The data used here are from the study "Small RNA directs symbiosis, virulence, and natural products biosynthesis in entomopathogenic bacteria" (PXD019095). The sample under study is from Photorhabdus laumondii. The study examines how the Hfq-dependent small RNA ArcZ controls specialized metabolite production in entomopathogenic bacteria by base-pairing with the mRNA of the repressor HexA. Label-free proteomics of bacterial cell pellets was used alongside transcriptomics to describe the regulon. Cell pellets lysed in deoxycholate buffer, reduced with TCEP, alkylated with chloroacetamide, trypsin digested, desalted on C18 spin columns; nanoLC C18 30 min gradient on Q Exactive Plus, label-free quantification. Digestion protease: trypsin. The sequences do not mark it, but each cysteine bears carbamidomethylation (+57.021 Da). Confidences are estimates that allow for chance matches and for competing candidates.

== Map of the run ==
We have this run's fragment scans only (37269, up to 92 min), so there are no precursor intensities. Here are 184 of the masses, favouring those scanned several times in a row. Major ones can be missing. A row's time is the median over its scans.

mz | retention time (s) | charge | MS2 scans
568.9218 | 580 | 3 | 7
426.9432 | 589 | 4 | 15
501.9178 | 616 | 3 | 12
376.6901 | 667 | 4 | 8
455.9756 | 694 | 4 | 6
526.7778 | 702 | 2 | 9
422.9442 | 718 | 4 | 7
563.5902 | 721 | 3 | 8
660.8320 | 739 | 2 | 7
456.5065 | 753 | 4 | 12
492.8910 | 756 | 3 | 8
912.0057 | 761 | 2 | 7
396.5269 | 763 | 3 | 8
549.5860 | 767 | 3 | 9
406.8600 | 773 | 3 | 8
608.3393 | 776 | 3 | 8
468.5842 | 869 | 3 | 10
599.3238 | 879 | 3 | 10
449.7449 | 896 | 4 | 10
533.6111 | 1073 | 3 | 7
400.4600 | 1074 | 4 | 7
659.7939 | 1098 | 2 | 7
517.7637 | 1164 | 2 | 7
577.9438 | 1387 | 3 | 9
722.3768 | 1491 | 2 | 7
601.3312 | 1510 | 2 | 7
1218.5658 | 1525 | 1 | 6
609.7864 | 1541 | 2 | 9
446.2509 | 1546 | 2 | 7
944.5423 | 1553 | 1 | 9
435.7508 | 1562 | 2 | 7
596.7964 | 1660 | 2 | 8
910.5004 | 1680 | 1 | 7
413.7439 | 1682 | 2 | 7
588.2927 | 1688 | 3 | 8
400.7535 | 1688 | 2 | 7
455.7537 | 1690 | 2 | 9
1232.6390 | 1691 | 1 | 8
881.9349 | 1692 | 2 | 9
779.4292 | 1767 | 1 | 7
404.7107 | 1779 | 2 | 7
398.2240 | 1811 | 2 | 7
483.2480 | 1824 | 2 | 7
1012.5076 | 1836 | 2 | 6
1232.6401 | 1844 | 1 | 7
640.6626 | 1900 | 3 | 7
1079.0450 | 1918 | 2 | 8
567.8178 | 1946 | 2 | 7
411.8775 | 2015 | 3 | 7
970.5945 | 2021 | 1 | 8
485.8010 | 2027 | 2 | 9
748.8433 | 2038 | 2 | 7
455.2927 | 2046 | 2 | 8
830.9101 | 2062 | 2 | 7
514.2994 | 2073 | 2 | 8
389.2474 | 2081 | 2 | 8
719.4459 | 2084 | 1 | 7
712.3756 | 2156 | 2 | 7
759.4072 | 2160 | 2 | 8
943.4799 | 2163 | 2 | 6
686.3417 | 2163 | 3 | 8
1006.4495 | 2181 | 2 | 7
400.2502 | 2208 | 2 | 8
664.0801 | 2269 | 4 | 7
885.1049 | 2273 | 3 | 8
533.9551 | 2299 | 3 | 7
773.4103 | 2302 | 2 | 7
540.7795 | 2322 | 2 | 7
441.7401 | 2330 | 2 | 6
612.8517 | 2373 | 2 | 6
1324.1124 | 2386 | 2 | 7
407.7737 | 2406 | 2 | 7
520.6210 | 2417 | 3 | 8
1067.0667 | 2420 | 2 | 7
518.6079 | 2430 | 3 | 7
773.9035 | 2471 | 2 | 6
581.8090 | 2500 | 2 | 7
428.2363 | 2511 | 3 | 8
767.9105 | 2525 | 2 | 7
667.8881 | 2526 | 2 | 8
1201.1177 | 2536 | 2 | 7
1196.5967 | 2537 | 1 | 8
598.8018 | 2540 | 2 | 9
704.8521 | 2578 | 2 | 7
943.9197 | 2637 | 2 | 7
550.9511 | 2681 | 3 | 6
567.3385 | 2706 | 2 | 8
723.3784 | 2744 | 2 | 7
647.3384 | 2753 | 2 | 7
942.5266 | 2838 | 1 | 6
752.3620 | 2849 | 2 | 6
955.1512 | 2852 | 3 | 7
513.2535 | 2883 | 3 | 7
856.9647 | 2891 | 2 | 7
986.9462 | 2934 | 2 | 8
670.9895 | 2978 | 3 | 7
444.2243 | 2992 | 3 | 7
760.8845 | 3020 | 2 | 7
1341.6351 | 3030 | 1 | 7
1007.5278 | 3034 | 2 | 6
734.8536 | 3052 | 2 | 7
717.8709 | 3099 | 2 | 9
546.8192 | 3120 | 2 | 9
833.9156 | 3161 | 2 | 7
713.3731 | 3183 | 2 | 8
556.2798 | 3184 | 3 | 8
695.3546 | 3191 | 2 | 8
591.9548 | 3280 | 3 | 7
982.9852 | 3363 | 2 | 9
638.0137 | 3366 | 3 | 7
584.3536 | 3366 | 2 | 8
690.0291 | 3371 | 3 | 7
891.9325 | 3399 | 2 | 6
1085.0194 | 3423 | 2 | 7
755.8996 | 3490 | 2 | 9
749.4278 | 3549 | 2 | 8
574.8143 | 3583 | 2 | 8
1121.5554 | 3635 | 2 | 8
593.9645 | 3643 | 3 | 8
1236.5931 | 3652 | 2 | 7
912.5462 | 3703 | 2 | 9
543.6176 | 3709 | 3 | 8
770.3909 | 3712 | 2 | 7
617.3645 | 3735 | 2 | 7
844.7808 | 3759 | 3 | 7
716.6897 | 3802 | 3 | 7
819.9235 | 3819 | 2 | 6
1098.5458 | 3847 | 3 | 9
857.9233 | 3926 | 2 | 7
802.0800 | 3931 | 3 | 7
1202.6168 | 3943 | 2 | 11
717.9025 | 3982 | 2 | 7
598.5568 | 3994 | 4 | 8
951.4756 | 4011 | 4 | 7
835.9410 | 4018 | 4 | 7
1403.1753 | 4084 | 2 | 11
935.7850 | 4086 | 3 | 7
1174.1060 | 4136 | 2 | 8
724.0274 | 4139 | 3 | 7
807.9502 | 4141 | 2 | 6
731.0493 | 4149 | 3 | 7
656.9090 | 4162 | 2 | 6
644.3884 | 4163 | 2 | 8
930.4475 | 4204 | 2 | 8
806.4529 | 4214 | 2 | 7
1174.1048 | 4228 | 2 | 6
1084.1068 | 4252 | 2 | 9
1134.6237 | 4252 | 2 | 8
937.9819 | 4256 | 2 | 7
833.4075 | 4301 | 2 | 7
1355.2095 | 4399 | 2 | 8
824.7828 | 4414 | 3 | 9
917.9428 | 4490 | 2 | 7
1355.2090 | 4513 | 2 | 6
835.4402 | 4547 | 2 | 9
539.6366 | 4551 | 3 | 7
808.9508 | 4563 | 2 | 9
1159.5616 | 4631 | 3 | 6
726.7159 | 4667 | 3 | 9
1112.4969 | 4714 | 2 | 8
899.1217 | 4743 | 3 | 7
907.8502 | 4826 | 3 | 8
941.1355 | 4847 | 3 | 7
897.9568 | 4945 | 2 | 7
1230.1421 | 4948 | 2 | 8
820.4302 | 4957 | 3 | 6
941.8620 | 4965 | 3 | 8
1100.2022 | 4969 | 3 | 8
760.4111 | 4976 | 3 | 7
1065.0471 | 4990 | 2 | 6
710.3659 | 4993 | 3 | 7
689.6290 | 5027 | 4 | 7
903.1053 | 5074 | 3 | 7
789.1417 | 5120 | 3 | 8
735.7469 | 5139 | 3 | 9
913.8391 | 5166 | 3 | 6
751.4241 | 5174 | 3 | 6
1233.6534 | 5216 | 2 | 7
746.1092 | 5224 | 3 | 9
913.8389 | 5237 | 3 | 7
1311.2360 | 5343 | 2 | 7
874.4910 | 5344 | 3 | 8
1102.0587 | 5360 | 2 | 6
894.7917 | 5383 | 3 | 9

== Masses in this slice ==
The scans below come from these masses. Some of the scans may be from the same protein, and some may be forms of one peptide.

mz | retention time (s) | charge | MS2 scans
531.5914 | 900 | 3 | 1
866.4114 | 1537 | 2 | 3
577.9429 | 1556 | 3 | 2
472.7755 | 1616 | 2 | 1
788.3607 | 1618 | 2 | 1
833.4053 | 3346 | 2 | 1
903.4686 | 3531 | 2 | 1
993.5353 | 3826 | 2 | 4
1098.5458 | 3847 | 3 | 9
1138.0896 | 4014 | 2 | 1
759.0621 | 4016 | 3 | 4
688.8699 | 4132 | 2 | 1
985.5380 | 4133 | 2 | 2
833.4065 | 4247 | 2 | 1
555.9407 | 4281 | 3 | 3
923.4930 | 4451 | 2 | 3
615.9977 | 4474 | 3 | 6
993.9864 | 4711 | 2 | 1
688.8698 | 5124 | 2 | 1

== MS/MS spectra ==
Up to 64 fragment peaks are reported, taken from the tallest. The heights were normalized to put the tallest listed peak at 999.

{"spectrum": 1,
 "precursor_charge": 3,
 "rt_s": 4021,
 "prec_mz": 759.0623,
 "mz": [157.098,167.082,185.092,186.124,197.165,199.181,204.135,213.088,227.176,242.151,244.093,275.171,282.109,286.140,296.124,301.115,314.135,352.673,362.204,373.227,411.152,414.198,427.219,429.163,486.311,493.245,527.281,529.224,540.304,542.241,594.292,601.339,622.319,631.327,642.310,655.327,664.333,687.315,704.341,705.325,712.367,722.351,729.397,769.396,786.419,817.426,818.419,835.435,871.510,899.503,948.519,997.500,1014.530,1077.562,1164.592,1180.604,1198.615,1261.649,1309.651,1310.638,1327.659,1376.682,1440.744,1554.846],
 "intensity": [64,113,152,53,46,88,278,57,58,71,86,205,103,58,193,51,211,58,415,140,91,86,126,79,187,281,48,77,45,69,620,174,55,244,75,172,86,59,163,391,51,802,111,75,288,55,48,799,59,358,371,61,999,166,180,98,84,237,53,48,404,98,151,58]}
Peptide call: KMILDQGIDPSELLQTMSAGK
Conf.: 0.99
Lower-ranked matches: none in contention
Source protein: DNA-binding protein (GPY51_17440, A0A6L9JMI1)
Assigned peaks:
m/z 204.135: y2
m/z 275.171: y3
m/z 362.204: y4
m/z 493.245: y5
m/z 594.292: y6
m/z 722.351: y7
m/z 835.435: y8
m/z 948.519: y9
m/z 1077.562: y10
m/z 1164.592: y11
m/z 1261.649: y12
m/z 631.327: y12 2+
m/z 1376.682: y13
m/z 373.227: b3
m/z 486.311: b4
m/z 601.339: b5
m/z 729.397: b6
m/z 786.419: b7
m/z 899.503: b8
m/z 1014.530: b9
m/z 1198.615: b11
m/z 1327.659: b12
m/z 664.333: b12 2+
m/z 1440.744: b13
m/z 186.124: y2-H2O
m/z 704.341: y7-H2O
m/z 705.325: y7-NH3
m/z 352.673: y7-H2O 2+
m/z 817.426: y8-H2O
m/z 622.319: y12-H2O 2+
m/z 712.367: b6-NH3
m/z 769.396: b7-NH3
m/z 997.500: b9-NH3
m/z 1180.604: b11-H2O
m/z 1309.651: b12-H2O
m/z 1310.638: b12-NH3
m/z 655.327: b12-H2O 2+
m/z 871.510: a8
m/z 157.098: PS-CO internal
m/z 167.082: PS-H2O internal
m/z 185.092: PS internal
m/z 199.181: IL-CO internal
m/z 213.088: DP internal
m/z 227.176: IL internal
m/z 242.151: LQ internal
m/z 244.093: DQ internal
m/z 286.140: GID internal
m/z 296.124: PSE-H2O internal
m/z 301.115: DQG internal
m/z 314.135: PSE internal
m/z 414.198: LDQG internal
m/z 427.219: PSEL internal
m/z 429.163: DPSE internal
m/z 540.304: PSELL internal
m/z 818.419: y8-H2O isotope

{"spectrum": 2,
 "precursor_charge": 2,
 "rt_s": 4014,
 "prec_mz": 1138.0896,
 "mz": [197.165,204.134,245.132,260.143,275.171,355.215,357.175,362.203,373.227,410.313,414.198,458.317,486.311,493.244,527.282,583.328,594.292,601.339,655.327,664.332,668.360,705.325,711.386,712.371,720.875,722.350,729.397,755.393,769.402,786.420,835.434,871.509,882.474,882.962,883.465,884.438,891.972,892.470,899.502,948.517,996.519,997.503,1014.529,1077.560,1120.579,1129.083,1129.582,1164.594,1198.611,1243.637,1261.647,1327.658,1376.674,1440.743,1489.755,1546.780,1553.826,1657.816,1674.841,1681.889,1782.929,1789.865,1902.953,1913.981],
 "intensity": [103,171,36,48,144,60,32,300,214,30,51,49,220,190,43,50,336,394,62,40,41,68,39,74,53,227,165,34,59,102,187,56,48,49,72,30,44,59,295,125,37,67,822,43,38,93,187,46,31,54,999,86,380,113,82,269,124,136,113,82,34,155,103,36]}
Same neutral mass as scan 1, at another charge and at about the same time. Recurring here: that scan's y6, y7, y8, y9, y10, y11, y12 and y13.
Peptide call: KMILDQGIDPSELLQTMSAGK
Conf.: 0.99
Lower-ranked matches: none in contention
Source protein: DNA-binding protein (GPY51_17440, A0A6L9JMI1)
Assigned peaks:
m/z 204.134: y2
m/z 275.171: y3
m/z 362.203: y4
m/z 493.244: y5
m/z 594.292: y6
m/z 722.350: y7
m/z 835.434: y8
m/z 948.517: y9
m/z 1077.560: y10
m/z 1164.594: y11
m/z 1261.647: y12
m/z 1376.674: y13
m/z 1489.755: y14
m/z 1546.780: y15
m/z 1674.841: y16
m/z 1789.865: y17
m/z 1902.953: y18
m/z 260.143: b2
m/z 373.227: b3
m/z 486.311: b4
m/z 601.339: b5
m/z 729.397: b6
m/z 786.420: b7
m/z 899.502: b8
m/z 1014.529: b9
m/z 1198.611: b11
m/z 1327.658: b12
m/z 664.332: b12 2+
m/z 1440.743: b13
m/z 720.875: b13 2+
m/z 1553.826: b14
m/z 1681.889: b15
m/z 1782.929: b16
m/z 891.972: b16 2+
m/z 1913.981: b17
m/z 705.325: y7-NH3
m/z 1243.637: y12-H2O
m/z 1657.816: y16-NH3
m/z 355.215: b3-H2O
m/z 583.328: b5-H2O
m/z 711.386: b6-H2O
m/z 712.371: b6-NH3
m/z 882.474: b8-NH3
m/z 996.519: b9-H2O
m/z 997.503: b9-NH3
m/z 655.327: b12-H2O 2+
m/z 882.962: b16-H2O 2+
m/z 458.317: a4
m/z 871.509: a8
m/z 1129.083: parent-H2O 2+
m/z 1129.582: parent-NH3 2+
m/z 245.132: MI internal
m/z 357.175: LDQ internal
m/z 414.198: LDQG internal
m/z 668.360: PSELLQ internal
m/z 883.465: b16-H2O 2+ isotope
m/z 892.470: b16 2+ isotope

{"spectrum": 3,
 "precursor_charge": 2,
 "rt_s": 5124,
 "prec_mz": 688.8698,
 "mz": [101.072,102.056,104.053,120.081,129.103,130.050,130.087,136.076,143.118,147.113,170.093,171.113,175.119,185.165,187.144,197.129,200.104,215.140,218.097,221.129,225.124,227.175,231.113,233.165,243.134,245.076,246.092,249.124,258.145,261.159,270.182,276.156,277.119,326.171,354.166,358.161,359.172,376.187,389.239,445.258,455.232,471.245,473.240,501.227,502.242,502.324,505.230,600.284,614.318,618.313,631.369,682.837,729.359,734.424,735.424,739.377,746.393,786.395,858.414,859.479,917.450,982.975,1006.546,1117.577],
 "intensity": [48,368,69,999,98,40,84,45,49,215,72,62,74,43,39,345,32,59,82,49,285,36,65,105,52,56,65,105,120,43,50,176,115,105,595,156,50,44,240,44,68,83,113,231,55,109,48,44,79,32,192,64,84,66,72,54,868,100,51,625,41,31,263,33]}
Peptide call: QLEFLDEILEK
Conf.: 0.99
Lower-ranked matches: none in contention
Source protein: DNA-binding protein (GPY51_17440, A0A6L9JMI1)
Assigned peaks:
m/z 147.113: y1
m/z 276.156: y2
m/z 389.239: y3
m/z 502.324: y4
m/z 859.479: y7
m/z 1006.546: y8
m/z 129.103: y1-H2O
m/z 130.087: y1-NH3
m/z 258.145: y2-H2O
m/z 1117.577: y9-H2O
m/z 225.124: b2-NH3
m/z 354.166: b3-NH3
m/z 614.318: b5-NH3
m/z 101.072: a1
m/z 215.140: LE-CO internal
m/z 227.175: IL internal
m/z 233.165: FL-CO internal
m/z 243.134: LE internal
m/z 245.076: DE internal
m/z 249.124: EF-CO internal
m/z 261.159: FL internal
m/z 277.119: EF internal
m/z 358.161: LDE internal
m/z 376.187: FLD internal
m/z 471.245: LDEI internal
m/z 505.230: EFLD internal
m/z 102.056: immonium E
m/z 120.081: immonium F

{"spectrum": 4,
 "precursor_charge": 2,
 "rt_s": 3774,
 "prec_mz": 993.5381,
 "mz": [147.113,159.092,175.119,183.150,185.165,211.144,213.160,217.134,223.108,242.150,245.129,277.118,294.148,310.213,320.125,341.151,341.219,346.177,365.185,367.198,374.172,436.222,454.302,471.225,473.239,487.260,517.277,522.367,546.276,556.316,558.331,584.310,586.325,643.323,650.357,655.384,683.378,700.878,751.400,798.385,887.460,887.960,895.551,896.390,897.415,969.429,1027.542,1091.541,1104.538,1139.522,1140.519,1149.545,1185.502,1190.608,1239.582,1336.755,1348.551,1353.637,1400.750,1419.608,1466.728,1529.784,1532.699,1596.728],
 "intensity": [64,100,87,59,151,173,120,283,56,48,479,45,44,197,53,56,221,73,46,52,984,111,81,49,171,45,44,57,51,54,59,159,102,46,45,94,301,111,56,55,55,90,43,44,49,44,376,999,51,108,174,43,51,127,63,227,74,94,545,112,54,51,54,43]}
Peptide call: VLPFEPLVPNETTIAAM[+15.9949]K
Conf.: 0.99
Lower-ranked matches: none in contention
Source protein: Type II toxin-antitoxin system RelB/DinJ family antitoxin (GPY51_11990, A0A6L9JP47)
Assigned peaks:
m/z 147.113: y1
m/z 294.148: y2
m/z 365.185: y3
m/z 436.222: y4
m/z 650.357: y6
m/z 751.400: y7
m/z 1091.541: y10
m/z 546.276: y10 2+
m/z 1190.608: y11
m/z 1400.750: y13
m/z 700.878: y13 2+
m/z 1529.784: y14
m/z 887.460: y16 2+
m/z 213.160: b2
m/z 310.213: b3
m/z 586.325: b5
m/z 683.378: b6
m/z 1027.542: y10-CH4SO
m/z 1336.755: y13-CH4SO
m/z 185.165: a2
m/z 558.331: a5
m/z 655.384: a6
m/z 183.150: LP-CO internal
m/z 211.144: LP internal
m/z 217.134: PF-CO internal
m/z 245.129: PF internal
m/z 277.118: FE internal
m/z 341.151: PNE internal
m/z 374.172: PFE internal
m/z 471.225: PFEP internal
m/z 487.260: LPFE internal
m/z 584.310: PFEPL internal
m/z 887.960: y16 2+ isotope

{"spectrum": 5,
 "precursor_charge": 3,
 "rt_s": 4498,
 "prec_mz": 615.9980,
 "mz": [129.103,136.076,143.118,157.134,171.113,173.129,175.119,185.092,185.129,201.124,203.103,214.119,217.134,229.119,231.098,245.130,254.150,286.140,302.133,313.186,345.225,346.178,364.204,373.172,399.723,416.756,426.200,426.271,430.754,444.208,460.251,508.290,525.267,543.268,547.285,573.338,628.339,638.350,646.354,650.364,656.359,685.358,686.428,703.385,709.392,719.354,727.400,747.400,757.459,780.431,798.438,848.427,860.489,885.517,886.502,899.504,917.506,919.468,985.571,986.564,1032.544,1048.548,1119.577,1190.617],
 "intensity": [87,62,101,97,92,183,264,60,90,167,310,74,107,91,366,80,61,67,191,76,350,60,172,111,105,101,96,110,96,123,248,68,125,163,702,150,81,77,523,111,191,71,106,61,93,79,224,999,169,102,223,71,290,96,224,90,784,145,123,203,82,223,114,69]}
Peptide call: TEAAAVLAAMGLTVSDAVR
Conf.: 0.99
Lower-ranked matches: none in contention
Source protein: Type II toxin-antitoxin system RelB/DinJ family antitoxin (GPY51_11990, A0A6L9JP47)
Assigned peaks:
m/z 175.119: y1
m/z 345.225: y3
m/z 460.251: y4
m/z 547.285: y5
m/z 646.354: y6
m/z 747.400: y7
m/z 860.489: y8
m/z 917.506: y9
m/z 1048.548: y10
m/z 1119.577: y11
m/z 1190.617: y12
m/z 231.098: b2
m/z 302.133: b3
m/z 373.172: b4
m/z 444.208: b5
m/z 656.359: b7
m/z 727.400: b8
m/z 798.438: b9
m/z 628.339: y6-H2O
m/z 899.504: y9-H2O
m/z 426.200: b5-H2O
m/z 525.267: b6-H2O
m/z 638.350: b7-H2O
m/z 709.392: b8-H2O
m/z 780.431: b9-H2O
m/z 203.103: a2
m/z 143.118: AV-CO internal
m/z 157.134: LA-CO internal
m/z 171.113: AV internal
m/z 173.129: TV-CO internal
m/z 185.129: LA internal
m/z 201.124: TV internal
m/z 214.119: AAA internal
m/z 286.140: DAV internal
m/z 313.186: AAAV internal

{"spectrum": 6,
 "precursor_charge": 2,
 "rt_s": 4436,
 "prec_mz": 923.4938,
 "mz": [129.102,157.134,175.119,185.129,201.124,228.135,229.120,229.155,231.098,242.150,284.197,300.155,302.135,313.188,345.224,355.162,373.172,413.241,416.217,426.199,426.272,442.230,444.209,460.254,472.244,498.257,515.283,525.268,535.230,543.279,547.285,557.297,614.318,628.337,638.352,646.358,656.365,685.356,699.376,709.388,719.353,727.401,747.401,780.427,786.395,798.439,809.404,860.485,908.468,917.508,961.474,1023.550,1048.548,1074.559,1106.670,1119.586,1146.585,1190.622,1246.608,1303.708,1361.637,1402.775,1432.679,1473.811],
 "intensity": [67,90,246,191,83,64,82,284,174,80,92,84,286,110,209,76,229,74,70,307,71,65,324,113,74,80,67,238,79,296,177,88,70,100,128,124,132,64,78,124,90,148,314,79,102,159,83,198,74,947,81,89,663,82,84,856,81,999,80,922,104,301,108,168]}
Same neutral mass as scan 5, at another charge. Recurring here: scan 5's y5, y6, y7, y8, y9, y10, y11 and y12.
Peptide call: TEAAAVLAAMGLTVSDAVR
Conf.: 0.99
Lower-ranked matches: none in contention
Source protein: Type II toxin-antitoxin system RelB/DinJ family antitoxin (GPY51_11990, A0A6L9JP47)
Assigned peaks:
m/z 175.119: y1
m/z 345.224: y3
m/z 460.254: y4
m/z 547.285: y5
m/z 646.358: y6
m/z 747.401: y7
m/z 860.485: y8
m/z 917.508: y9
m/z 1048.548: y10
m/z 1119.586: y11
m/z 1190.622: y12
m/z 1303.708: y13
m/z 1402.775: y14
m/z 1473.811: y15
m/z 231.098: b2
m/z 302.135: b3
m/z 373.172: b4
m/z 444.209: b5
m/z 543.279: b6
m/z 656.365: b7
m/z 727.401: b8
m/z 798.439: b9
m/z 628.337: y6-H2O
m/z 355.162: b4-H2O
m/z 426.199: b5-H2O
m/z 525.268: b6-H2O
m/z 638.352: b7-H2O
m/z 709.388: b8-H2O
m/z 780.427: b9-H2O
m/z 416.217: a5
m/z 515.283: a6
m/z 157.134: LA-CO internal
m/z 185.129: LA internal
m/z 201.124: TV internal
m/z 242.150: AAV internal
m/z 284.197: AVL internal
m/z 313.188: AAAV internal

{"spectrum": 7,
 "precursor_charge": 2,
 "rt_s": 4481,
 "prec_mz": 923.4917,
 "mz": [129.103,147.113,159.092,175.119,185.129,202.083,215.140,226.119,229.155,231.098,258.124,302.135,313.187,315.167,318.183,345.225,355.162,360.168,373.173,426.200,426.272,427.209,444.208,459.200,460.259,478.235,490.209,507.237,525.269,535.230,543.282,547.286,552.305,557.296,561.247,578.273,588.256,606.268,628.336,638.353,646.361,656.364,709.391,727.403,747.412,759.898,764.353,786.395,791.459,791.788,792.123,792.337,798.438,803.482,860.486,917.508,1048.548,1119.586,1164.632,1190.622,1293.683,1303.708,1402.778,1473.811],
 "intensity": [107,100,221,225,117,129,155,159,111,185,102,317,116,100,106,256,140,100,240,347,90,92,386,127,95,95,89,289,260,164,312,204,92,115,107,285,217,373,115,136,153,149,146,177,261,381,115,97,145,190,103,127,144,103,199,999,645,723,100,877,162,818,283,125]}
The same neutral mass as scan 5, in a different charge state and at about the same time. The peaks in common include scan 5's y1, y3, y5, y8, y9, y10, y11 and y12.
Peptide call: TEAAAVLAAMGLTVSDAVR
Conf.: 0.99
Lower-ranked matches: none in contention
Source protein: Type II toxin-antitoxin system RelB/DinJ family antitoxin (GPY51_11990, A0A6L9JP47)
Assigned peaks:
m/z 175.119: y1
m/z 345.225: y3
m/z 547.286: y5
m/z 860.486: y8
m/z 917.508: y9
m/z 1048.548: y10
m/z 1119.586: y11
m/z 1190.622: y12
m/z 1303.708: y13
m/z 1402.778: y14
m/z 1473.811: y15
m/z 231.098: b2
m/z 302.135: b3
m/z 373.173: b4
m/z 444.208: b5
m/z 543.282: b6
m/z 656.364: b7
m/z 727.403: b8
m/z 798.438: b9
m/z 628.336: y6-H2O
m/z 355.162: b4-H2O
m/z 426.200: b5-H2O
m/z 525.269: b6-H2O
m/z 638.353: b7-H2O
m/z 709.391: b8-H2O
m/z 185.129: LA internal
m/z 215.140: LT internal
m/z 313.187: AAAV internal
m/z 427.209: b5-H2O isotope
Probably mixed in: ELSPQEDFVVLIMAEK (2+, m/z 924.48): y1 147.113, y4 478.235, y7 803.482, y10 1164.632, y11 1293.683

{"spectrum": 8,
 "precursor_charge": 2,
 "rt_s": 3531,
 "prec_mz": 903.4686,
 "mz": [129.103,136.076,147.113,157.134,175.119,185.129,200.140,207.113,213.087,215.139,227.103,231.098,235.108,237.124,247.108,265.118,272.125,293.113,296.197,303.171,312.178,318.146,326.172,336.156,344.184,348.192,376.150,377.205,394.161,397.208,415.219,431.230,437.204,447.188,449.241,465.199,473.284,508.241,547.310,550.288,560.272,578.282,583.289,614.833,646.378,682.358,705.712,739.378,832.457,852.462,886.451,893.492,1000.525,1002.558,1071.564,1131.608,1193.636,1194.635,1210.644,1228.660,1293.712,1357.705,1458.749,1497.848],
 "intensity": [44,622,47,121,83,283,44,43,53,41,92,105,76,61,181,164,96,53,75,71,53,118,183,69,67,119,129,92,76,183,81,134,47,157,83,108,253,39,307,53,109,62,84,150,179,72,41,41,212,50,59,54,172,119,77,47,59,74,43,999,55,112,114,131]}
Peptide call: not identified

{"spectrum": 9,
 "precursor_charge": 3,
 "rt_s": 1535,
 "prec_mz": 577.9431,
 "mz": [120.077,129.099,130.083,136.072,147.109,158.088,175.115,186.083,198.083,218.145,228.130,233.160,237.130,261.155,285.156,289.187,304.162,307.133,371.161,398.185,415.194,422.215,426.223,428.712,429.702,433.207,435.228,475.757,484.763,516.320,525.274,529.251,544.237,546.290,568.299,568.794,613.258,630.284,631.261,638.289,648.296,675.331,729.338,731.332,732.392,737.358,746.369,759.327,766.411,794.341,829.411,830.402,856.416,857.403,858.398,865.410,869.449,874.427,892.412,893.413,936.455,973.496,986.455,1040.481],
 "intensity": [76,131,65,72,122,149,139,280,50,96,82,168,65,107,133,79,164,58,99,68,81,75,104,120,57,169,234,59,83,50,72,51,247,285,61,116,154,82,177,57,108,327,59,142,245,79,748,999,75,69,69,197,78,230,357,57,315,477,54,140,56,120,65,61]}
Peptide call: REEESQVQAELEER
Conf.: 0.99
Lower-ranked matches: none in contention
Source protein: DNA-binding protein (GPY51_17440, A0A6L9JMI1)
Assigned peaks:
m/z 304.162: y2
m/z 433.207: y3
m/z 546.290: y4
m/z 675.331: y5
m/z 746.369: y6
m/z 874.427: y7
m/z 973.496: y8
m/z 415.194: b3
m/z 544.237: b4
m/z 759.327: b6
m/z 858.398: b7
m/z 429.702: b7 2+
m/z 986.455: b8
m/z 529.251: b9 2+
m/z 729.338: y6-NH3
m/z 856.416: y7-H2O
m/z 857.403: y7-NH3
m/z 428.712: y7-H2O 2+
m/z 613.258: b5-H2O
m/z 307.133: b5-H2O 2+
m/z 371.161: b6-H2O 2+
m/z 731.332: a6
m/z 830.402: a7

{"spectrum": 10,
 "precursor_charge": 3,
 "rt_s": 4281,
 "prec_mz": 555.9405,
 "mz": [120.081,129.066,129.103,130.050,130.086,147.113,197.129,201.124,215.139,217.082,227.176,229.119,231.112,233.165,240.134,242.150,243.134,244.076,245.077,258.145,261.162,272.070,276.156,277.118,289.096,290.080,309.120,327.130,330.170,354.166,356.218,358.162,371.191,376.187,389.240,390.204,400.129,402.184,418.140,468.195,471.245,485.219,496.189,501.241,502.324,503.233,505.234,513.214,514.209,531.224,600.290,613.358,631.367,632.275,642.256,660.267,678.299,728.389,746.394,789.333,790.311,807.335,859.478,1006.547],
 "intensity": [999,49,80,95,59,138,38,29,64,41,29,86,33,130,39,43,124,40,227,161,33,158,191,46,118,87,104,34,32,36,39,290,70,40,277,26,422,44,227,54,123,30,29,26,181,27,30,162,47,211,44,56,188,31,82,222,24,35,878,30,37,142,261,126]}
Against scan 3, this peptide measures about 289.07 Da heavier. Recurring here: scan 3's y1, y2, y3, y4, y7 and y8.
Peptide call: ECQLEFLDEILEK
Conf.: 0.99
Lower-ranked matches: none in contention
Source protein: DNA-binding protein (GPY51_17440, A0A6L9JMI1)
Assigned peaks:
m/z 147.113: y1
m/z 276.156: y2
m/z 389.240: y3
m/z 502.324: y4
m/z 631.367: y5
m/z 746.394: y6
m/z 859.478: y7
m/z 1006.547: y8
m/z 290.080: b2
m/z 418.140: b3
m/z 531.224: b4
m/z 660.267: b5
m/z 807.335: b6
m/z 129.103: y1-H2O
m/z 130.086: y1-NH3
m/z 258.145: y2-H2O
m/z 613.358: y5-H2O
m/z 728.389: y6-H2O
m/z 272.070: b2-H2O
m/z 400.129: b3-H2O
m/z 513.214: b4-H2O
m/z 642.256: b5-H2O
m/z 790.311: b6-NH3
m/z 503.233: a4
m/z 632.275: a5
m/z 201.124: LD-CO internal
m/z 215.139: LE-CO internal
m/z 217.082: DE-CO internal
m/z 227.176: IL internal
m/z 229.119: LD internal
m/z 233.165: FL-CO internal
m/z 242.150: QL internal
m/z 243.134: LE internal
m/z 245.077: DE internal
m/z 261.162: FL internal
m/z 277.118: EF internal
m/z 289.096: CQ internal
m/z 356.218: EIL internal
m/z 358.162: LDE internal
m/z 371.191: QLE internal
m/z 376.187: FLD internal
m/z 390.204: LEF internal
m/z 402.184: CQL internal
m/z 471.245: LDEI internal
m/z 505.234: EFLD internal
m/z 120.081: immonium F
m/z 514.209: b4-H2O isotope

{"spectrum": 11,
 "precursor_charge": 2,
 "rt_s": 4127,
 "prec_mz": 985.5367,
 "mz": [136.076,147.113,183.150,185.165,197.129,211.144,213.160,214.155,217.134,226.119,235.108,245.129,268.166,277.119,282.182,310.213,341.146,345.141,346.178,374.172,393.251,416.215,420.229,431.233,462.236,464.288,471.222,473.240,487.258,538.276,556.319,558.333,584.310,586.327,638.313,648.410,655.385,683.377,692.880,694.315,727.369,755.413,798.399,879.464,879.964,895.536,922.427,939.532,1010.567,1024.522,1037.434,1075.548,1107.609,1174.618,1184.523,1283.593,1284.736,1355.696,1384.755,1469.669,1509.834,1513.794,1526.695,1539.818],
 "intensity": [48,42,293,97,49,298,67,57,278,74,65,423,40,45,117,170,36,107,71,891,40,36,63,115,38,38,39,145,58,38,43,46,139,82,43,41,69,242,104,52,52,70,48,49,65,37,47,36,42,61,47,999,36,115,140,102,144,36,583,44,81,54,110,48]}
Against scan 4, this peptide measures about 16.00 Da lighter. Recurring here: scan 4's b2, b3, b5, b6 and y1. Shifted by that mass, divided by the ion's charge: that scan's y4 to 420.229, y10 to 1075.548, y10 2+ to 538.276, y11 to 1174.618, y13 to 1384.755.
Peptide call: VLPFEPLVPNETTIAAMK
Conf.: 0.99
Lower-ranked matches: none in contention
Source protein: Type II toxin-antitoxin system RelB/DinJ family antitoxin (GPY51_11990, A0A6L9JP47)
Assigned peaks:
m/z 147.113: y1
m/z 420.229: y4
m/z 1075.548: y10
m/z 538.276: y10 2+
m/z 1174.618: y11
m/z 1384.755: y13
m/z 692.880: y13 2+
m/z 1513.794: y14
m/z 879.464: y16 2+
m/z 213.160: b2
m/z 310.213: b3
m/z 586.327: b5
m/z 683.377: b6
m/z 895.536: b8
m/z 185.165: a2
m/z 558.333: a5
m/z 655.385: a6
m/z 341.146: PNE internal
m/z 345.141: NET internal
m/z 374.172: PFE internal
m/z 471.222: PFEP internal
m/z 487.258: LPFE internal
m/z 584.310: PFEPL internal
m/z 879.964: y16 2+ isotope

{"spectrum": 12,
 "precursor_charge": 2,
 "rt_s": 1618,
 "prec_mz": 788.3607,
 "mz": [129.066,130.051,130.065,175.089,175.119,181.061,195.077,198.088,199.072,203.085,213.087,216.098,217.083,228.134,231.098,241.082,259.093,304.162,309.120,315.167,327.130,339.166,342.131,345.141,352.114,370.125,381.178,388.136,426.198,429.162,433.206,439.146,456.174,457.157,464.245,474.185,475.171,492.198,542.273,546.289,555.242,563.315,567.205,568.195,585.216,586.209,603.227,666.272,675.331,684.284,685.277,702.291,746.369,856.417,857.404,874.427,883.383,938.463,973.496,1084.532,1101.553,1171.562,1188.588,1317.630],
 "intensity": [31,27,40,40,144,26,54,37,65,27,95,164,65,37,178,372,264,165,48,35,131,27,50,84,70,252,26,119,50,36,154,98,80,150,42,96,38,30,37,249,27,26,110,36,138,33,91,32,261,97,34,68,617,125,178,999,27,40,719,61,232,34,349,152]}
Relative to scan 9, this peptide measures about 156.10 Da lighter. Recurring here: that scan's y2, y3, y4, y5, y6, y7 and y8. Moved by the same mass: scan 9's b3 to 259.093 (b2 here), b4 to 388.136 (b3 here), b6 to 603.227 (b5 here), b7 to 702.291 (b6 here).
Peptide call: EEESQVQAELEER
Conf.: 0.99
Lower-ranked matches: none in contention
Source protein: DNA-binding protein (GPY51_17440, A0A6L9JMI1)
Assigned peaks:
m/z 175.119: y1
m/z 304.162: y2
m/z 433.206: y3
m/z 546.289: y4
m/z 675.331: y5
m/z 746.369: y6
m/z 874.427: y7
m/z 973.496: y8
m/z 1101.553: y9
m/z 1188.588: y10
m/z 1317.630: y11
m/z 259.093: b2
m/z 388.136: b3
m/z 475.171: b4
m/z 603.227: b5
m/z 702.291: b6
m/z 856.417: y7-H2O
m/z 857.404: y7-NH3
m/z 1084.532: y9-NH3
m/z 542.273: y9-H2O 2+
m/z 1171.562: y10-NH3
m/z 241.082: b2-H2O
m/z 370.125: b3-H2O
m/z 457.157: b4-H2O
m/z 585.216: b5-H2O
m/z 684.284: b6-H2O
m/z 883.383: b8-H2O
m/z 231.098: a2
m/z 198.088: SQ-H2O internal
m/z 199.072: ES-H2O internal
m/z 216.098: SQ internal
m/z 217.083: ES internal
m/z 228.134: QV internal
m/z 315.167: SQV internal
m/z 327.130: ESQ-H2O internal
m/z 345.141: ESQ internal
m/z 474.185: EESQ internal
m/z 685.277: b6-H2O isotope

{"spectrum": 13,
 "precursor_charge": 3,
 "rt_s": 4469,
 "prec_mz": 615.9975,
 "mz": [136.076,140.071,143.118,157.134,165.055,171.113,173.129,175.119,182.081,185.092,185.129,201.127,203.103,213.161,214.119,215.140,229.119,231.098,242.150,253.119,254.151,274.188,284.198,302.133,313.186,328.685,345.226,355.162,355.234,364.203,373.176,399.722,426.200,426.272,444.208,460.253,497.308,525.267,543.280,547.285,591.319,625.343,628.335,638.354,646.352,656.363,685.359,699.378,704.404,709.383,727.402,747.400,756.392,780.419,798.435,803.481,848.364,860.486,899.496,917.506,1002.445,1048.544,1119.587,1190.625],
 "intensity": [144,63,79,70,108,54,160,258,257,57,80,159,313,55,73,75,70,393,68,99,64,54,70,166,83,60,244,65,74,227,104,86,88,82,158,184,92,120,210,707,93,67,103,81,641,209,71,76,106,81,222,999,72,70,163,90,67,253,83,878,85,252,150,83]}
Same precursor as scan 5 and at about the same time. Recurring here: scan 5's y5, y6, y7, y8, y9, y10, y11 and y12.
Peptide call: TEAAAVLAAMGLTVSDAVR
Conf.: 0.99
Lower-ranked matches: none in contention
Source protein: Type II toxin-antitoxin system RelB/DinJ family antitoxin (GPY51_11990, A0A6L9JP47)
Assigned peaks:
m/z 175.119: y1
m/z 274.188: y2
m/z 345.226: y3
m/z 460.253: y4
m/z 547.285: y5
m/z 646.352: y6
m/z 747.400: y7
m/z 860.486: y8
m/z 917.506: y9
m/z 1048.544: y10
m/z 1119.587: y11
m/z 1190.625: y12
m/z 231.098: b2
m/z 302.133: b3
m/z 373.176: b4
m/z 444.208: b5
m/z 543.280: b6
m/z 656.363: b7
m/z 727.402: b8
m/z 798.435: b9
m/z 899.496: y9-H2O
m/z 355.162: b4-H2O
m/z 426.200: b5-H2O
m/z 525.267: b6-H2O
m/z 638.354: b7-H2O
m/z 709.383: b8-H2O
m/z 780.419: b9-H2O
m/z 203.103: a2
m/z 143.118: AV-CO internal
m/z 157.134: LA-CO internal
m/z 171.113: AV internal
m/z 173.129: TV-CO internal
m/z 185.129: LA internal
m/z 201.127: TV internal
m/z 213.161: VL internal
m/z 214.119: AAA internal
m/z 215.140: LT internal
m/z 242.150: AAV internal
m/z 284.198: AVL internal
m/z 313.186: AAAV internal
m/z 355.234: AAVL internal

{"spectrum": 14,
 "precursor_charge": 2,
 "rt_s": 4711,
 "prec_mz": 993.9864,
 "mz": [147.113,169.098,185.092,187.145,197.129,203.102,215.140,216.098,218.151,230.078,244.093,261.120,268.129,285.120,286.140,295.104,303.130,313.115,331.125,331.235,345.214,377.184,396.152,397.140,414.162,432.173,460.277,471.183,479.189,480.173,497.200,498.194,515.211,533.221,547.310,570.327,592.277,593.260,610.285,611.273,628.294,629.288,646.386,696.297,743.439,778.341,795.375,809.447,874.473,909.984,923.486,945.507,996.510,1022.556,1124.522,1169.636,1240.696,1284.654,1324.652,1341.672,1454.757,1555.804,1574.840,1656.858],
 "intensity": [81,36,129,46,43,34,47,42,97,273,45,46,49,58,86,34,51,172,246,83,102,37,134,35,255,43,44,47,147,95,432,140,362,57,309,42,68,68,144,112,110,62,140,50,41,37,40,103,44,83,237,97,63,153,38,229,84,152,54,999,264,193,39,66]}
Peptide call: DNTTTIGDFVNYVSELAK
Conf.: 0.99
Lower-ranked matches: none in contention
Source protein: Uncharacterized protein (GPY51_10025, A0A6L9JN62)
Assigned peaks:
m/z 147.113: y1
m/z 218.151: y2
m/z 331.235: y3
m/z 460.277: y4
m/z 547.310: y5
m/z 809.447: y7
m/z 923.486: y8
m/z 1022.556: y9
m/z 1284.654: y11
m/z 1341.672: y12
m/z 1454.757: y13
m/z 1555.804: y14
m/z 1656.858: y15
m/z 230.078: b2
m/z 331.125: b3
m/z 432.173: b4
m/z 533.221: b5
m/z 1324.652: y12-NH3
m/z 313.115: b3-H2O
m/z 414.162: b4-H2O
m/z 515.211: b5-H2O
m/z 628.294: b6-H2O
m/z 303.130: a3
m/z 185.092: TT-H2O internal
m/z 187.145: TI-CO internal
m/z 197.129: TI-H2O internal
m/z 203.102: TT internal
m/z 215.140: TI internal
m/z 216.098: NT internal
m/z 286.140: IGD internal
m/z 377.184: VNY internal
m/z 629.288: b6-H2O isotope

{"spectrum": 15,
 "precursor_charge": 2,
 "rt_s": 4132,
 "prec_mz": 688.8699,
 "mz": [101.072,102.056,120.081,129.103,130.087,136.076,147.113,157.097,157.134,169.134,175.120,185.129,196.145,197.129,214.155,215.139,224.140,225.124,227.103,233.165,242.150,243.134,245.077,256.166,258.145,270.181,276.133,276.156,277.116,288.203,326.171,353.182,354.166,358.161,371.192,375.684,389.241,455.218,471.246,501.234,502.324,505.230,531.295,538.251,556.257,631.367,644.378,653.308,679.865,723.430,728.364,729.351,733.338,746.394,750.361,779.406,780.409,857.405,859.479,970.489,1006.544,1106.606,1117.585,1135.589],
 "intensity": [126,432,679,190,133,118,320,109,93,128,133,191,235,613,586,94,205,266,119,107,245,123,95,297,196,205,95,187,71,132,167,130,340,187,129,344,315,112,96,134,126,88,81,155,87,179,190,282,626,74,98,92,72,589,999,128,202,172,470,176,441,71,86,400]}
Same precursor as scan 3, but 17 min earlier. Recurring here: scan 3's y1, y2, y3, y4, y7 and y8.
Peptide call: QLEFLDEILEK
Conf.: 0.99
Lower-ranked matches: none in contention
Source protein: DNA-binding protein (GPY51_17440, A0A6L9JMI1)
Assigned peaks:
m/z 147.113: y1
m/z 276.156: y2
m/z 389.241: y3
m/z 502.324: y4
m/z 859.479: y7
m/z 1006.544: y8
m/z 1135.589: y9
m/z 242.150: b2
m/z 371.192: b3
m/z 129.103: y1-H2O
m/z 130.087: y1-NH3
m/z 258.145: y2-H2O
m/z 1117.585: y9-H2O
m/z 224.140: b2-H2O
m/z 225.124: b2-NH3
m/z 353.182: b3-H2O
m/z 354.166: b3-NH3
m/z 501.234: b4-NH3
m/z 728.364: b6-H2O
m/z 729.351: b6-NH3
m/z 857.405: b7-H2O
m/z 970.489: b8-H2O
m/z 101.072: a1
m/z 214.155: a2
m/z 679.865: parent-H2O 2+
m/z 215.139: LE-CO internal
m/z 243.134: LE internal
m/z 245.077: DE internal
m/z 277.116: EF internal
m/z 358.161: LDE internal
m/z 471.246: LDEI internal
m/z 505.230: EFLD internal
m/z 102.056: immonium E
m/z 120.081: immonium F

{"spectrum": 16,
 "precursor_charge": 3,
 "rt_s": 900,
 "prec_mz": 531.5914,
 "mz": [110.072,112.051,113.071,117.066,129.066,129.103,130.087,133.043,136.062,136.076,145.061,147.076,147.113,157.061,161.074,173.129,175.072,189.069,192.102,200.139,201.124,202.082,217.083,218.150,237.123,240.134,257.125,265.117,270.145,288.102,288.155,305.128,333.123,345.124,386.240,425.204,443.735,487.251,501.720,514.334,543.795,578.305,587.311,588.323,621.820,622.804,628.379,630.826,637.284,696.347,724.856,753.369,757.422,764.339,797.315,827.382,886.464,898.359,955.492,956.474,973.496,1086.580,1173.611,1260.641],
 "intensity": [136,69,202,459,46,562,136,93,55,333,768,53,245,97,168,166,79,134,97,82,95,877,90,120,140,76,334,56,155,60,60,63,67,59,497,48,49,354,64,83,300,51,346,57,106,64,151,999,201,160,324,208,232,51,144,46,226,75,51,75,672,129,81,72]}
Peptide call: unassigned

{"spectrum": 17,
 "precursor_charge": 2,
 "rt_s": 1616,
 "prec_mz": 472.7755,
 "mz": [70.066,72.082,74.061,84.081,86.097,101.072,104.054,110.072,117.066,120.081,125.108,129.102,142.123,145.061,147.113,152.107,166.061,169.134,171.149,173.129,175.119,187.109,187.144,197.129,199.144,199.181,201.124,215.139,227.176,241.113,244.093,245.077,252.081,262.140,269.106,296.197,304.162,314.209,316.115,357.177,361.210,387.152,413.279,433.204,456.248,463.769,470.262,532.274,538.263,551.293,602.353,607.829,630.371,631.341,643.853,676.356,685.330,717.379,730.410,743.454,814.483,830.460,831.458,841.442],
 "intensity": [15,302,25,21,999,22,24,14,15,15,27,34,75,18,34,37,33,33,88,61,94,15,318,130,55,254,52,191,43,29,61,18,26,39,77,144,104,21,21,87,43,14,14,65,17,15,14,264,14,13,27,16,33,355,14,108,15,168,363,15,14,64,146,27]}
Peptide call: LTVVVEER
Conf.: 0.99
Lower-ranked matches: none in contention
Source protein: DNA-binding protein (GPY51_17440, A0A6L9JMI1)
Assigned peaks:
m/z 175.119: y1
m/z 304.162: y2
m/z 433.204: y3
m/z 532.274: y4
m/z 631.341: y5
m/z 730.410: y6
m/z 831.458: y7
m/z 215.139: b2
m/z 314.209: b3
m/z 413.279: b4
m/z 197.129: b2-H2O
m/z 296.197: b3-H2O
m/z 187.144: a2
m/z 463.769: parent-H2O 2+
m/z 171.149: VV-CO internal
m/z 173.129: TV-CO internal
m/z 199.144: VV internal
m/z 201.124: TV internal
m/z 72.082: immonium V
m/z 74.061: immonium T
m/z 86.097: immonium L/I

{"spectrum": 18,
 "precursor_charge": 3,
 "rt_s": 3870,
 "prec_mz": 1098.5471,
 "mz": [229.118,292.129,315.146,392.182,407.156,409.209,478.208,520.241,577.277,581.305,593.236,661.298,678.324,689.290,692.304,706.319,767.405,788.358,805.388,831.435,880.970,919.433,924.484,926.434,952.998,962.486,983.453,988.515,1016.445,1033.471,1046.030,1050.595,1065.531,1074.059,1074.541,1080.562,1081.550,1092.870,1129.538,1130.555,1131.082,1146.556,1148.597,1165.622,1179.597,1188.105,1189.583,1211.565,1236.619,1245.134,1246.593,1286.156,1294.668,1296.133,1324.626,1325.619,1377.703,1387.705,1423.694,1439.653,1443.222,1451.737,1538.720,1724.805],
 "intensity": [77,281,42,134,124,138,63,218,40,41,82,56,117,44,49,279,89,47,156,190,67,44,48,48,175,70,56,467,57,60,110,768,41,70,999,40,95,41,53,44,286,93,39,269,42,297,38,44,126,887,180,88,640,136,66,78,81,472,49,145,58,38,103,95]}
Peptide call: none found

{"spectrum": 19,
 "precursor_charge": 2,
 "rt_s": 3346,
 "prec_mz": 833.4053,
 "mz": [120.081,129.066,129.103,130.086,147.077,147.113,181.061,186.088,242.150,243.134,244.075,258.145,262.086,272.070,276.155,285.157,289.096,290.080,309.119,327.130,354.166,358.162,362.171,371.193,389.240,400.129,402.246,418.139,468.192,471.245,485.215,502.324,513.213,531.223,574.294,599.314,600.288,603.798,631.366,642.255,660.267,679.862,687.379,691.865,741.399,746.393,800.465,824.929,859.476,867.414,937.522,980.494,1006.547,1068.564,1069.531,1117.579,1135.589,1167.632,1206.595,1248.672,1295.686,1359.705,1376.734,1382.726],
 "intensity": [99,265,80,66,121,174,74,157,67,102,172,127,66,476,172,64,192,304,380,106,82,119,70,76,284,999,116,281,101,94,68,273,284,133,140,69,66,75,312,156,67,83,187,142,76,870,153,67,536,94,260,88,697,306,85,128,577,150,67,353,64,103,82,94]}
The same neutral mass as scan 10, at another charge, but 16 min earlier. The peaks in common include that scan's y1, y2, y3, y4, y5, y6, y7 and y8.
Peptide call: ECQLEFLDEILEK
Conf.: 0.99
Lower-ranked matches: none in contention
Source protein: DNA-binding protein (GPY51_17440, A0A6L9JMI1)
Assigned peaks:
m/z 147.113: y1
m/z 276.155: y2
m/z 389.240: y3
m/z 502.324: y4
m/z 631.366: y5
m/z 746.393: y6
m/z 859.476: y7
m/z 1006.547: y8
m/z 1135.589: y9
m/z 1248.672: y10
m/z 1376.734: y11
m/z 290.080: b2
m/z 418.139: b3
m/z 531.223: b4
m/z 660.267: b5
m/z 129.103: y1-H2O
m/z 130.086: y1-NH3
m/z 258.145: y2-H2O
m/z 1117.579: y9-H2O
m/z 1359.705: y11-NH3
m/z 679.862: y11-H2O 2+
m/z 272.070: b2-H2O
m/z 400.129: b3-H2O
m/z 513.213: b4-H2O
m/z 642.255: b5-H2O
m/z 262.086: a2
m/z 242.150: QL internal
m/z 243.134: LE internal
m/z 289.096: CQ internal
m/z 358.162: LDE internal
m/z 371.193: QLE internal
m/z 471.245: LDEI internal
m/z 120.081: immonium F
Probably mixed in: ANVSQVMHIIGDVAGR (2+, m/z 833.94): b2 186.088, b3 285.157, y4 402.246, y6 574.294, b6 599.314, y7 687.379, y8 800.465, b8 867.414, y9 937.522, b9 980.494, y10 1068.564, y11 1167.632, y12 1295.686, y13 1382.726

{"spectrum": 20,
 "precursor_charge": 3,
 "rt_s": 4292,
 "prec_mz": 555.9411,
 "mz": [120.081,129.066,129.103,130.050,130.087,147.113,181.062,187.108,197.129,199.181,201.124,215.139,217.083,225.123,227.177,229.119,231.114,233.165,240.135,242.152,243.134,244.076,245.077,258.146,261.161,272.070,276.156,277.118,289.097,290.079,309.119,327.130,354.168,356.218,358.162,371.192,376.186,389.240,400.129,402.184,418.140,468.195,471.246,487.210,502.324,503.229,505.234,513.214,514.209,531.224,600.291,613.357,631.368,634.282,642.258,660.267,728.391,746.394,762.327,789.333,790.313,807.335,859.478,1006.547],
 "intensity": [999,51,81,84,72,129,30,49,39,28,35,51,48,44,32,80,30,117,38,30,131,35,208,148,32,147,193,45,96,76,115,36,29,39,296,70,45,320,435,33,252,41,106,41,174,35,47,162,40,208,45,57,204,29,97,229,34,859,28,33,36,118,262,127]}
Same precursor as scan 10 and at about the same time. Recurring here: that scan's y1, y2, y3, y4, y5, y6, y7 and y8.
Peptide call: ECQLEFLDEILEK
Conf.: 0.99
Lower-ranked matches: none in contention
Source protein: DNA-binding protein (GPY51_17440, A0A6L9JMI1)
Assigned peaks:
m/z 147.113: y1
m/z 276.156: y2
m/z 389.240: y3
m/z 502.324: y4
m/z 631.368: y5
m/z 746.394: y6
m/z 859.478: y7
m/z 1006.547: y8
m/z 290.079: b2
m/z 418.140: b3
m/z 531.224: b4
m/z 660.267: b5
m/z 807.335: b6
m/z 129.103: y1-H2O
m/z 130.087: y1-NH3
m/z 258.146: y2-H2O
m/z 613.357: y5-H2O
m/z 728.391: y6-H2O
m/z 272.070: b2-H2O
m/z 400.129: b3-H2O
m/z 513.214: b4-H2O
m/z 642.258: b5-H2O
m/z 790.313: b6-NH3
m/z 503.229: a4
m/z 199.181: IL-CO internal
m/z 201.124: LD-CO internal
m/z 215.139: LE-CO internal
m/z 217.083: DE-CO internal
m/z 225.123: LE-H2O internal
m/z 227.177: IL internal
m/z 229.119: LD internal
m/z 233.165: FL-CO internal
m/z 242.152: QL internal
m/z 243.134: LE internal
m/z 245.077: DE internal
m/z 261.161: FL internal
m/z 277.118: EF internal
m/z 289.097: CQ internal
m/z 356.218: EIL internal
m/z 358.162: LDE internal
m/z 371.192: QLE internal
m/z 376.186: FLD internal
m/z 402.184: CQL internal
m/z 471.246: LDEI internal
m/z 505.234: EFLD internal
m/z 120.081: immonium F
m/z 514.209: b4-H2O isotope

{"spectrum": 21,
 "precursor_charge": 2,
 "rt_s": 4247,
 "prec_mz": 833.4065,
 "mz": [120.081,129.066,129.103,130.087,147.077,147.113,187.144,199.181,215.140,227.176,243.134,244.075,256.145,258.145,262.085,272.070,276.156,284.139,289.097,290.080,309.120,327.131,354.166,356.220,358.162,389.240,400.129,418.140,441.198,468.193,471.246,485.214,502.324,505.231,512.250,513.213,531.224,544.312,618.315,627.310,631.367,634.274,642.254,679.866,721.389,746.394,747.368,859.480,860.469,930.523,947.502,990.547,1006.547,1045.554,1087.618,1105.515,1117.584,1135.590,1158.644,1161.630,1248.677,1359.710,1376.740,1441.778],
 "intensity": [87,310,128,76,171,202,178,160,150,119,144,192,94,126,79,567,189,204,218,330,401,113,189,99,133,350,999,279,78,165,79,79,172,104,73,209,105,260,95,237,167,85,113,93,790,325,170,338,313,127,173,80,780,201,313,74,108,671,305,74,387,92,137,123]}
Same neutral mass as scan 10, in a different charge state. Recurring here: that scan's y1, y2, y3, y4, y5, y6, y7 and y8.
Peptide call: ECQLEFLDEILEK
Conf.: 0.99
Lower-ranked matches: none in contention
Source protein: DNA-binding protein (GPY51_17440, A0A6L9JMI1)
Assigned peaks:
m/z 147.113: y1
m/z 276.156: y2
m/z 389.240: y3
m/z 502.324: y4
m/z 631.367: y5
m/z 746.394: y6
m/z 859.480: y7
m/z 1006.547: y8
m/z 1135.590: y9
m/z 1248.677: y10
m/z 1376.740: y11
m/z 290.080: b2
m/z 418.140: b3
m/z 531.224: b4
m/z 129.103: y1-H2O
m/z 130.087: y1-NH3
m/z 258.145: y2-H2O
m/z 1117.584: y9-H2O
m/z 1359.710: y11-NH3
m/z 679.866: y11-H2O 2+
m/z 272.070: b2-H2O
m/z 400.129: b3-H2O
m/z 513.213: b4-H2O
m/z 642.254: b5-H2O
m/z 262.085: a2
m/z 199.181: IL-CO internal
m/z 215.140: LE-CO internal
m/z 227.176: IL internal
m/z 243.134: LE internal
m/z 289.097: CQ internal
m/z 356.220: EIL internal
m/z 358.162: LDE internal
m/z 471.246: LDEI internal
m/z 505.231: EFLD internal
m/z 120.081: immonium F
m/z 860.469: y7 isotope

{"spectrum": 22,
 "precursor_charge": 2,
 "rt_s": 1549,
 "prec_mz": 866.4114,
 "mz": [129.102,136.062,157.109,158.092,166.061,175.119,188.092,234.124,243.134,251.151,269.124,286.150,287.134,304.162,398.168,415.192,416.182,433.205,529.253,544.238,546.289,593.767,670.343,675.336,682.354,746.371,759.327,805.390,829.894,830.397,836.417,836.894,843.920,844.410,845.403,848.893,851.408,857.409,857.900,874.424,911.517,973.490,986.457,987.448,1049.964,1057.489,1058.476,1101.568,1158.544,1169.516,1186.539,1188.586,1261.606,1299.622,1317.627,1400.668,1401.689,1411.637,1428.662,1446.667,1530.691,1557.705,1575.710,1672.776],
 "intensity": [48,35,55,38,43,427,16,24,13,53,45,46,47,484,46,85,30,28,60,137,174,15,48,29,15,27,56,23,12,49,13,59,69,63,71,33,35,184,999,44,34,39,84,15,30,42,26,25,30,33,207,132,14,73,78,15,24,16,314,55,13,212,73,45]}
The same neutral mass as scan 9, in a different charge state and at about the same time. Recurring here: that scan's b9 2+, y2, y3, y4, y5, y6, y7 and y8.
Peptide call: REEESQVQAELEER
Conf.: 0.99
Lower-ranked matches: none in contention
Source protein: DNA-binding protein (GPY51_17440, A0A6L9JMI1)
Assigned peaks:
m/z 175.119: y1
m/z 304.162: y2
m/z 433.205: y3
m/z 546.289: y4
m/z 675.336: y5
m/z 746.371: y6
m/z 874.424: y7
m/z 973.490: y8
m/z 1101.568: y9
m/z 1188.586: y10
m/z 1317.627: y11
m/z 1446.667: y12
m/z 1575.710: y13
m/z 286.150: b2
m/z 415.192: b3
m/z 544.238: b4
m/z 759.327: b6
m/z 986.457: b8
m/z 1057.489: b9
m/z 529.253: b9 2+
m/z 1186.539: b10
m/z 593.767: b10 2+
m/z 1299.622: b11
m/z 1428.662: b12
m/z 1557.705: b13
m/z 157.109: y1-H2O
m/z 158.092: y1-NH3
m/z 287.134: y2-NH3
m/z 416.182: y3-NH3
m/z 269.124: b2-NH3
m/z 398.168: b3-NH3
m/z 1169.516: b10-NH3
m/z 1411.637: b12-NH3
m/z 1158.544: a10
m/z 1400.668: a12
m/z 857.409: parent-H2O 2+
m/z 857.900: parent-NH3 2+
m/z 243.134: EL internal
m/z 987.448: b8 isotope
m/z 1058.476: b9 isotope
m/z 1401.689: a12 isotope

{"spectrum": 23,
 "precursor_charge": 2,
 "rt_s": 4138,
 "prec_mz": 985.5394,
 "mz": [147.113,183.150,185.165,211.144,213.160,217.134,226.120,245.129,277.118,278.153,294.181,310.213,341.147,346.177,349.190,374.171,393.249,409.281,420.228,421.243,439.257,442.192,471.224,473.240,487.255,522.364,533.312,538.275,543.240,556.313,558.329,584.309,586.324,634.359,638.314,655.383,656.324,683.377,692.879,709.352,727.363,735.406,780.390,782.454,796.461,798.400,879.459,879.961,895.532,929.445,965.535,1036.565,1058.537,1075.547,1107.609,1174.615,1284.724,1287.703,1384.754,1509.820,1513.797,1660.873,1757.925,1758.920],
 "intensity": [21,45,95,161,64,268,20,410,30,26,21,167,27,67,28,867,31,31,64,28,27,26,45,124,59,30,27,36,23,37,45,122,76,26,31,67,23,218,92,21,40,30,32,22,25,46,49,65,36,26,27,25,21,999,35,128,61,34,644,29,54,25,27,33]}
The same precursor as scan 11 and at about the same time. Shared peaks include that scan's y4, y10, y10 2+, y11, y13, y13 2+, y14 and y16 2+.
Peptide call: VLPFEPLVPNETTIAAMK
Conf.: 0.99
Lower-ranked matches: none in contention
Source protein: Type II toxin-antitoxin system RelB/DinJ family antitoxin (GPY51_11990, A0A6L9JP47)
Assigned peaks:
m/z 147.113: y1
m/z 278.153: y2
m/z 349.190: y3
m/z 420.228: y4
m/z 533.312: y5
m/z 634.359: y6
m/z 735.406: y7
m/z 1075.547: y10
m/z 538.275: y10 2+
m/z 1174.615: y11
m/z 1287.703: y12
m/z 1384.754: y13
m/z 692.879: y13 2+
m/z 1513.797: y14
m/z 1660.873: y15
m/z 1757.925: y16
m/z 879.459: y16 2+
m/z 213.160: b2
m/z 310.213: b3
m/z 586.324: b5
m/z 683.377: b6
m/z 796.461: b7
m/z 895.532: b8
m/z 185.165: a2
m/z 558.329: a5
m/z 655.383: a6
m/z 183.150: LP-CO internal
m/z 211.144: LP internal
m/z 217.134: PF-CO internal
m/z 245.129: PF internal
m/z 277.118: FE internal
m/z 341.147: PNE internal
m/z 374.171: PFE internal
m/z 439.257: EPLV internal
m/z 442.192: PNET internal
m/z 471.224: PFEP internal
m/z 487.255: LPFE internal
m/z 543.240: PNETT internal
m/z 584.309: PFEPL internal
m/z 656.324: PNETTI internal
m/z 879.961: y16 2+ isotope
m/z 1758.920: y16 isotope

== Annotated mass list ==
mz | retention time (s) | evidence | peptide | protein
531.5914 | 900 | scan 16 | unknown | -
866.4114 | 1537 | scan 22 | REEESQVQAELEER | DNA-binding protein (A0A6L9JMI1)
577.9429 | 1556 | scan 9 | REEESQVQAELEER | DNA-binding protein (A0A6L9JMI1)
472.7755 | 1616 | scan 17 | LTVVVEER | DNA-binding protein (A0A6L9JMI1)
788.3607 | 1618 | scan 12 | EEESQVQAELEER | DNA-binding protein (A0A6L9JMI1)
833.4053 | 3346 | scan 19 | ECQLEFLDEILEK | DNA-binding protein (A0A6L9JMI1)
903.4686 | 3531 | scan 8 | unknown | -
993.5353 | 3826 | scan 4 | VLPFEPLVPNETTIAAM[+15.9949]K | Type II toxin-antitoxin system RelB/DinJ family antitoxin (A0A6L9JP47)
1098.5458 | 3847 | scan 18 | unknown | -
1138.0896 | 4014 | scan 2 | KMILDQGIDPSELLQTMSAGK | DNA-binding protein (A0A6L9JMI1)
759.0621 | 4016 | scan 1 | KMILDQGIDPSELLQTMSAGK | DNA-binding protein (A0A6L9JMI1)
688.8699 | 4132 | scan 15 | QLEFLDEILEK | DNA-binding protein (A0A6L9JMI1)
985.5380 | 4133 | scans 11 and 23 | VLPFEPLVPNETTIAAMK | Type II toxin-antitoxin system RelB/DinJ family antitoxin (A0A6L9JP47)
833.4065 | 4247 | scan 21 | ECQLEFLDEILEK | DNA-binding protein (A0A6L9JMI1)
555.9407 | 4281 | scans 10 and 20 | ECQLEFLDEILEK | DNA-binding protein (A0A6L9JMI1)
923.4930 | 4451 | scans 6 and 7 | TEAAAVLAAMGLTVSDAVR | Type II toxin-antitoxin system RelB/DinJ family antitoxin (A0A6L9JP47)
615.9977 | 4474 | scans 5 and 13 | TEAAAVLAAMGLTVSDAVR | Type II toxin-antitoxin system RelB/DinJ family antitoxin (A0A6L9JP47)
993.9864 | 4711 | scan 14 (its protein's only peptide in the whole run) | DNTTTIGDFVNYVSELAK | Uncharacterized protein (A0A6L9JN62) (rests on one peptide)
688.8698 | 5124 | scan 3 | QLEFLDEILEK | DNA-binding protein (A0A6L9JMI1)

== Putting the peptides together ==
- Scans 1, 2, 3, 9, 10, 12, 15, 17, 19, 20, 21 and 22: 6 peptides of DNA-binding protein (GPY51_17440, A0A6L9JMI1). These scans cover residues 19-53 and 62-82 of its 134 residues.
- Scans 4, 5, 6, 7, 11, 13 and 23: 2 peptides of Type II toxin-antitoxin system RelB/DinJ family antitoxin (GPY51_11990, A0A6L9JP47). These scans cover residues 17-35 and 46-63 of its 87 residues.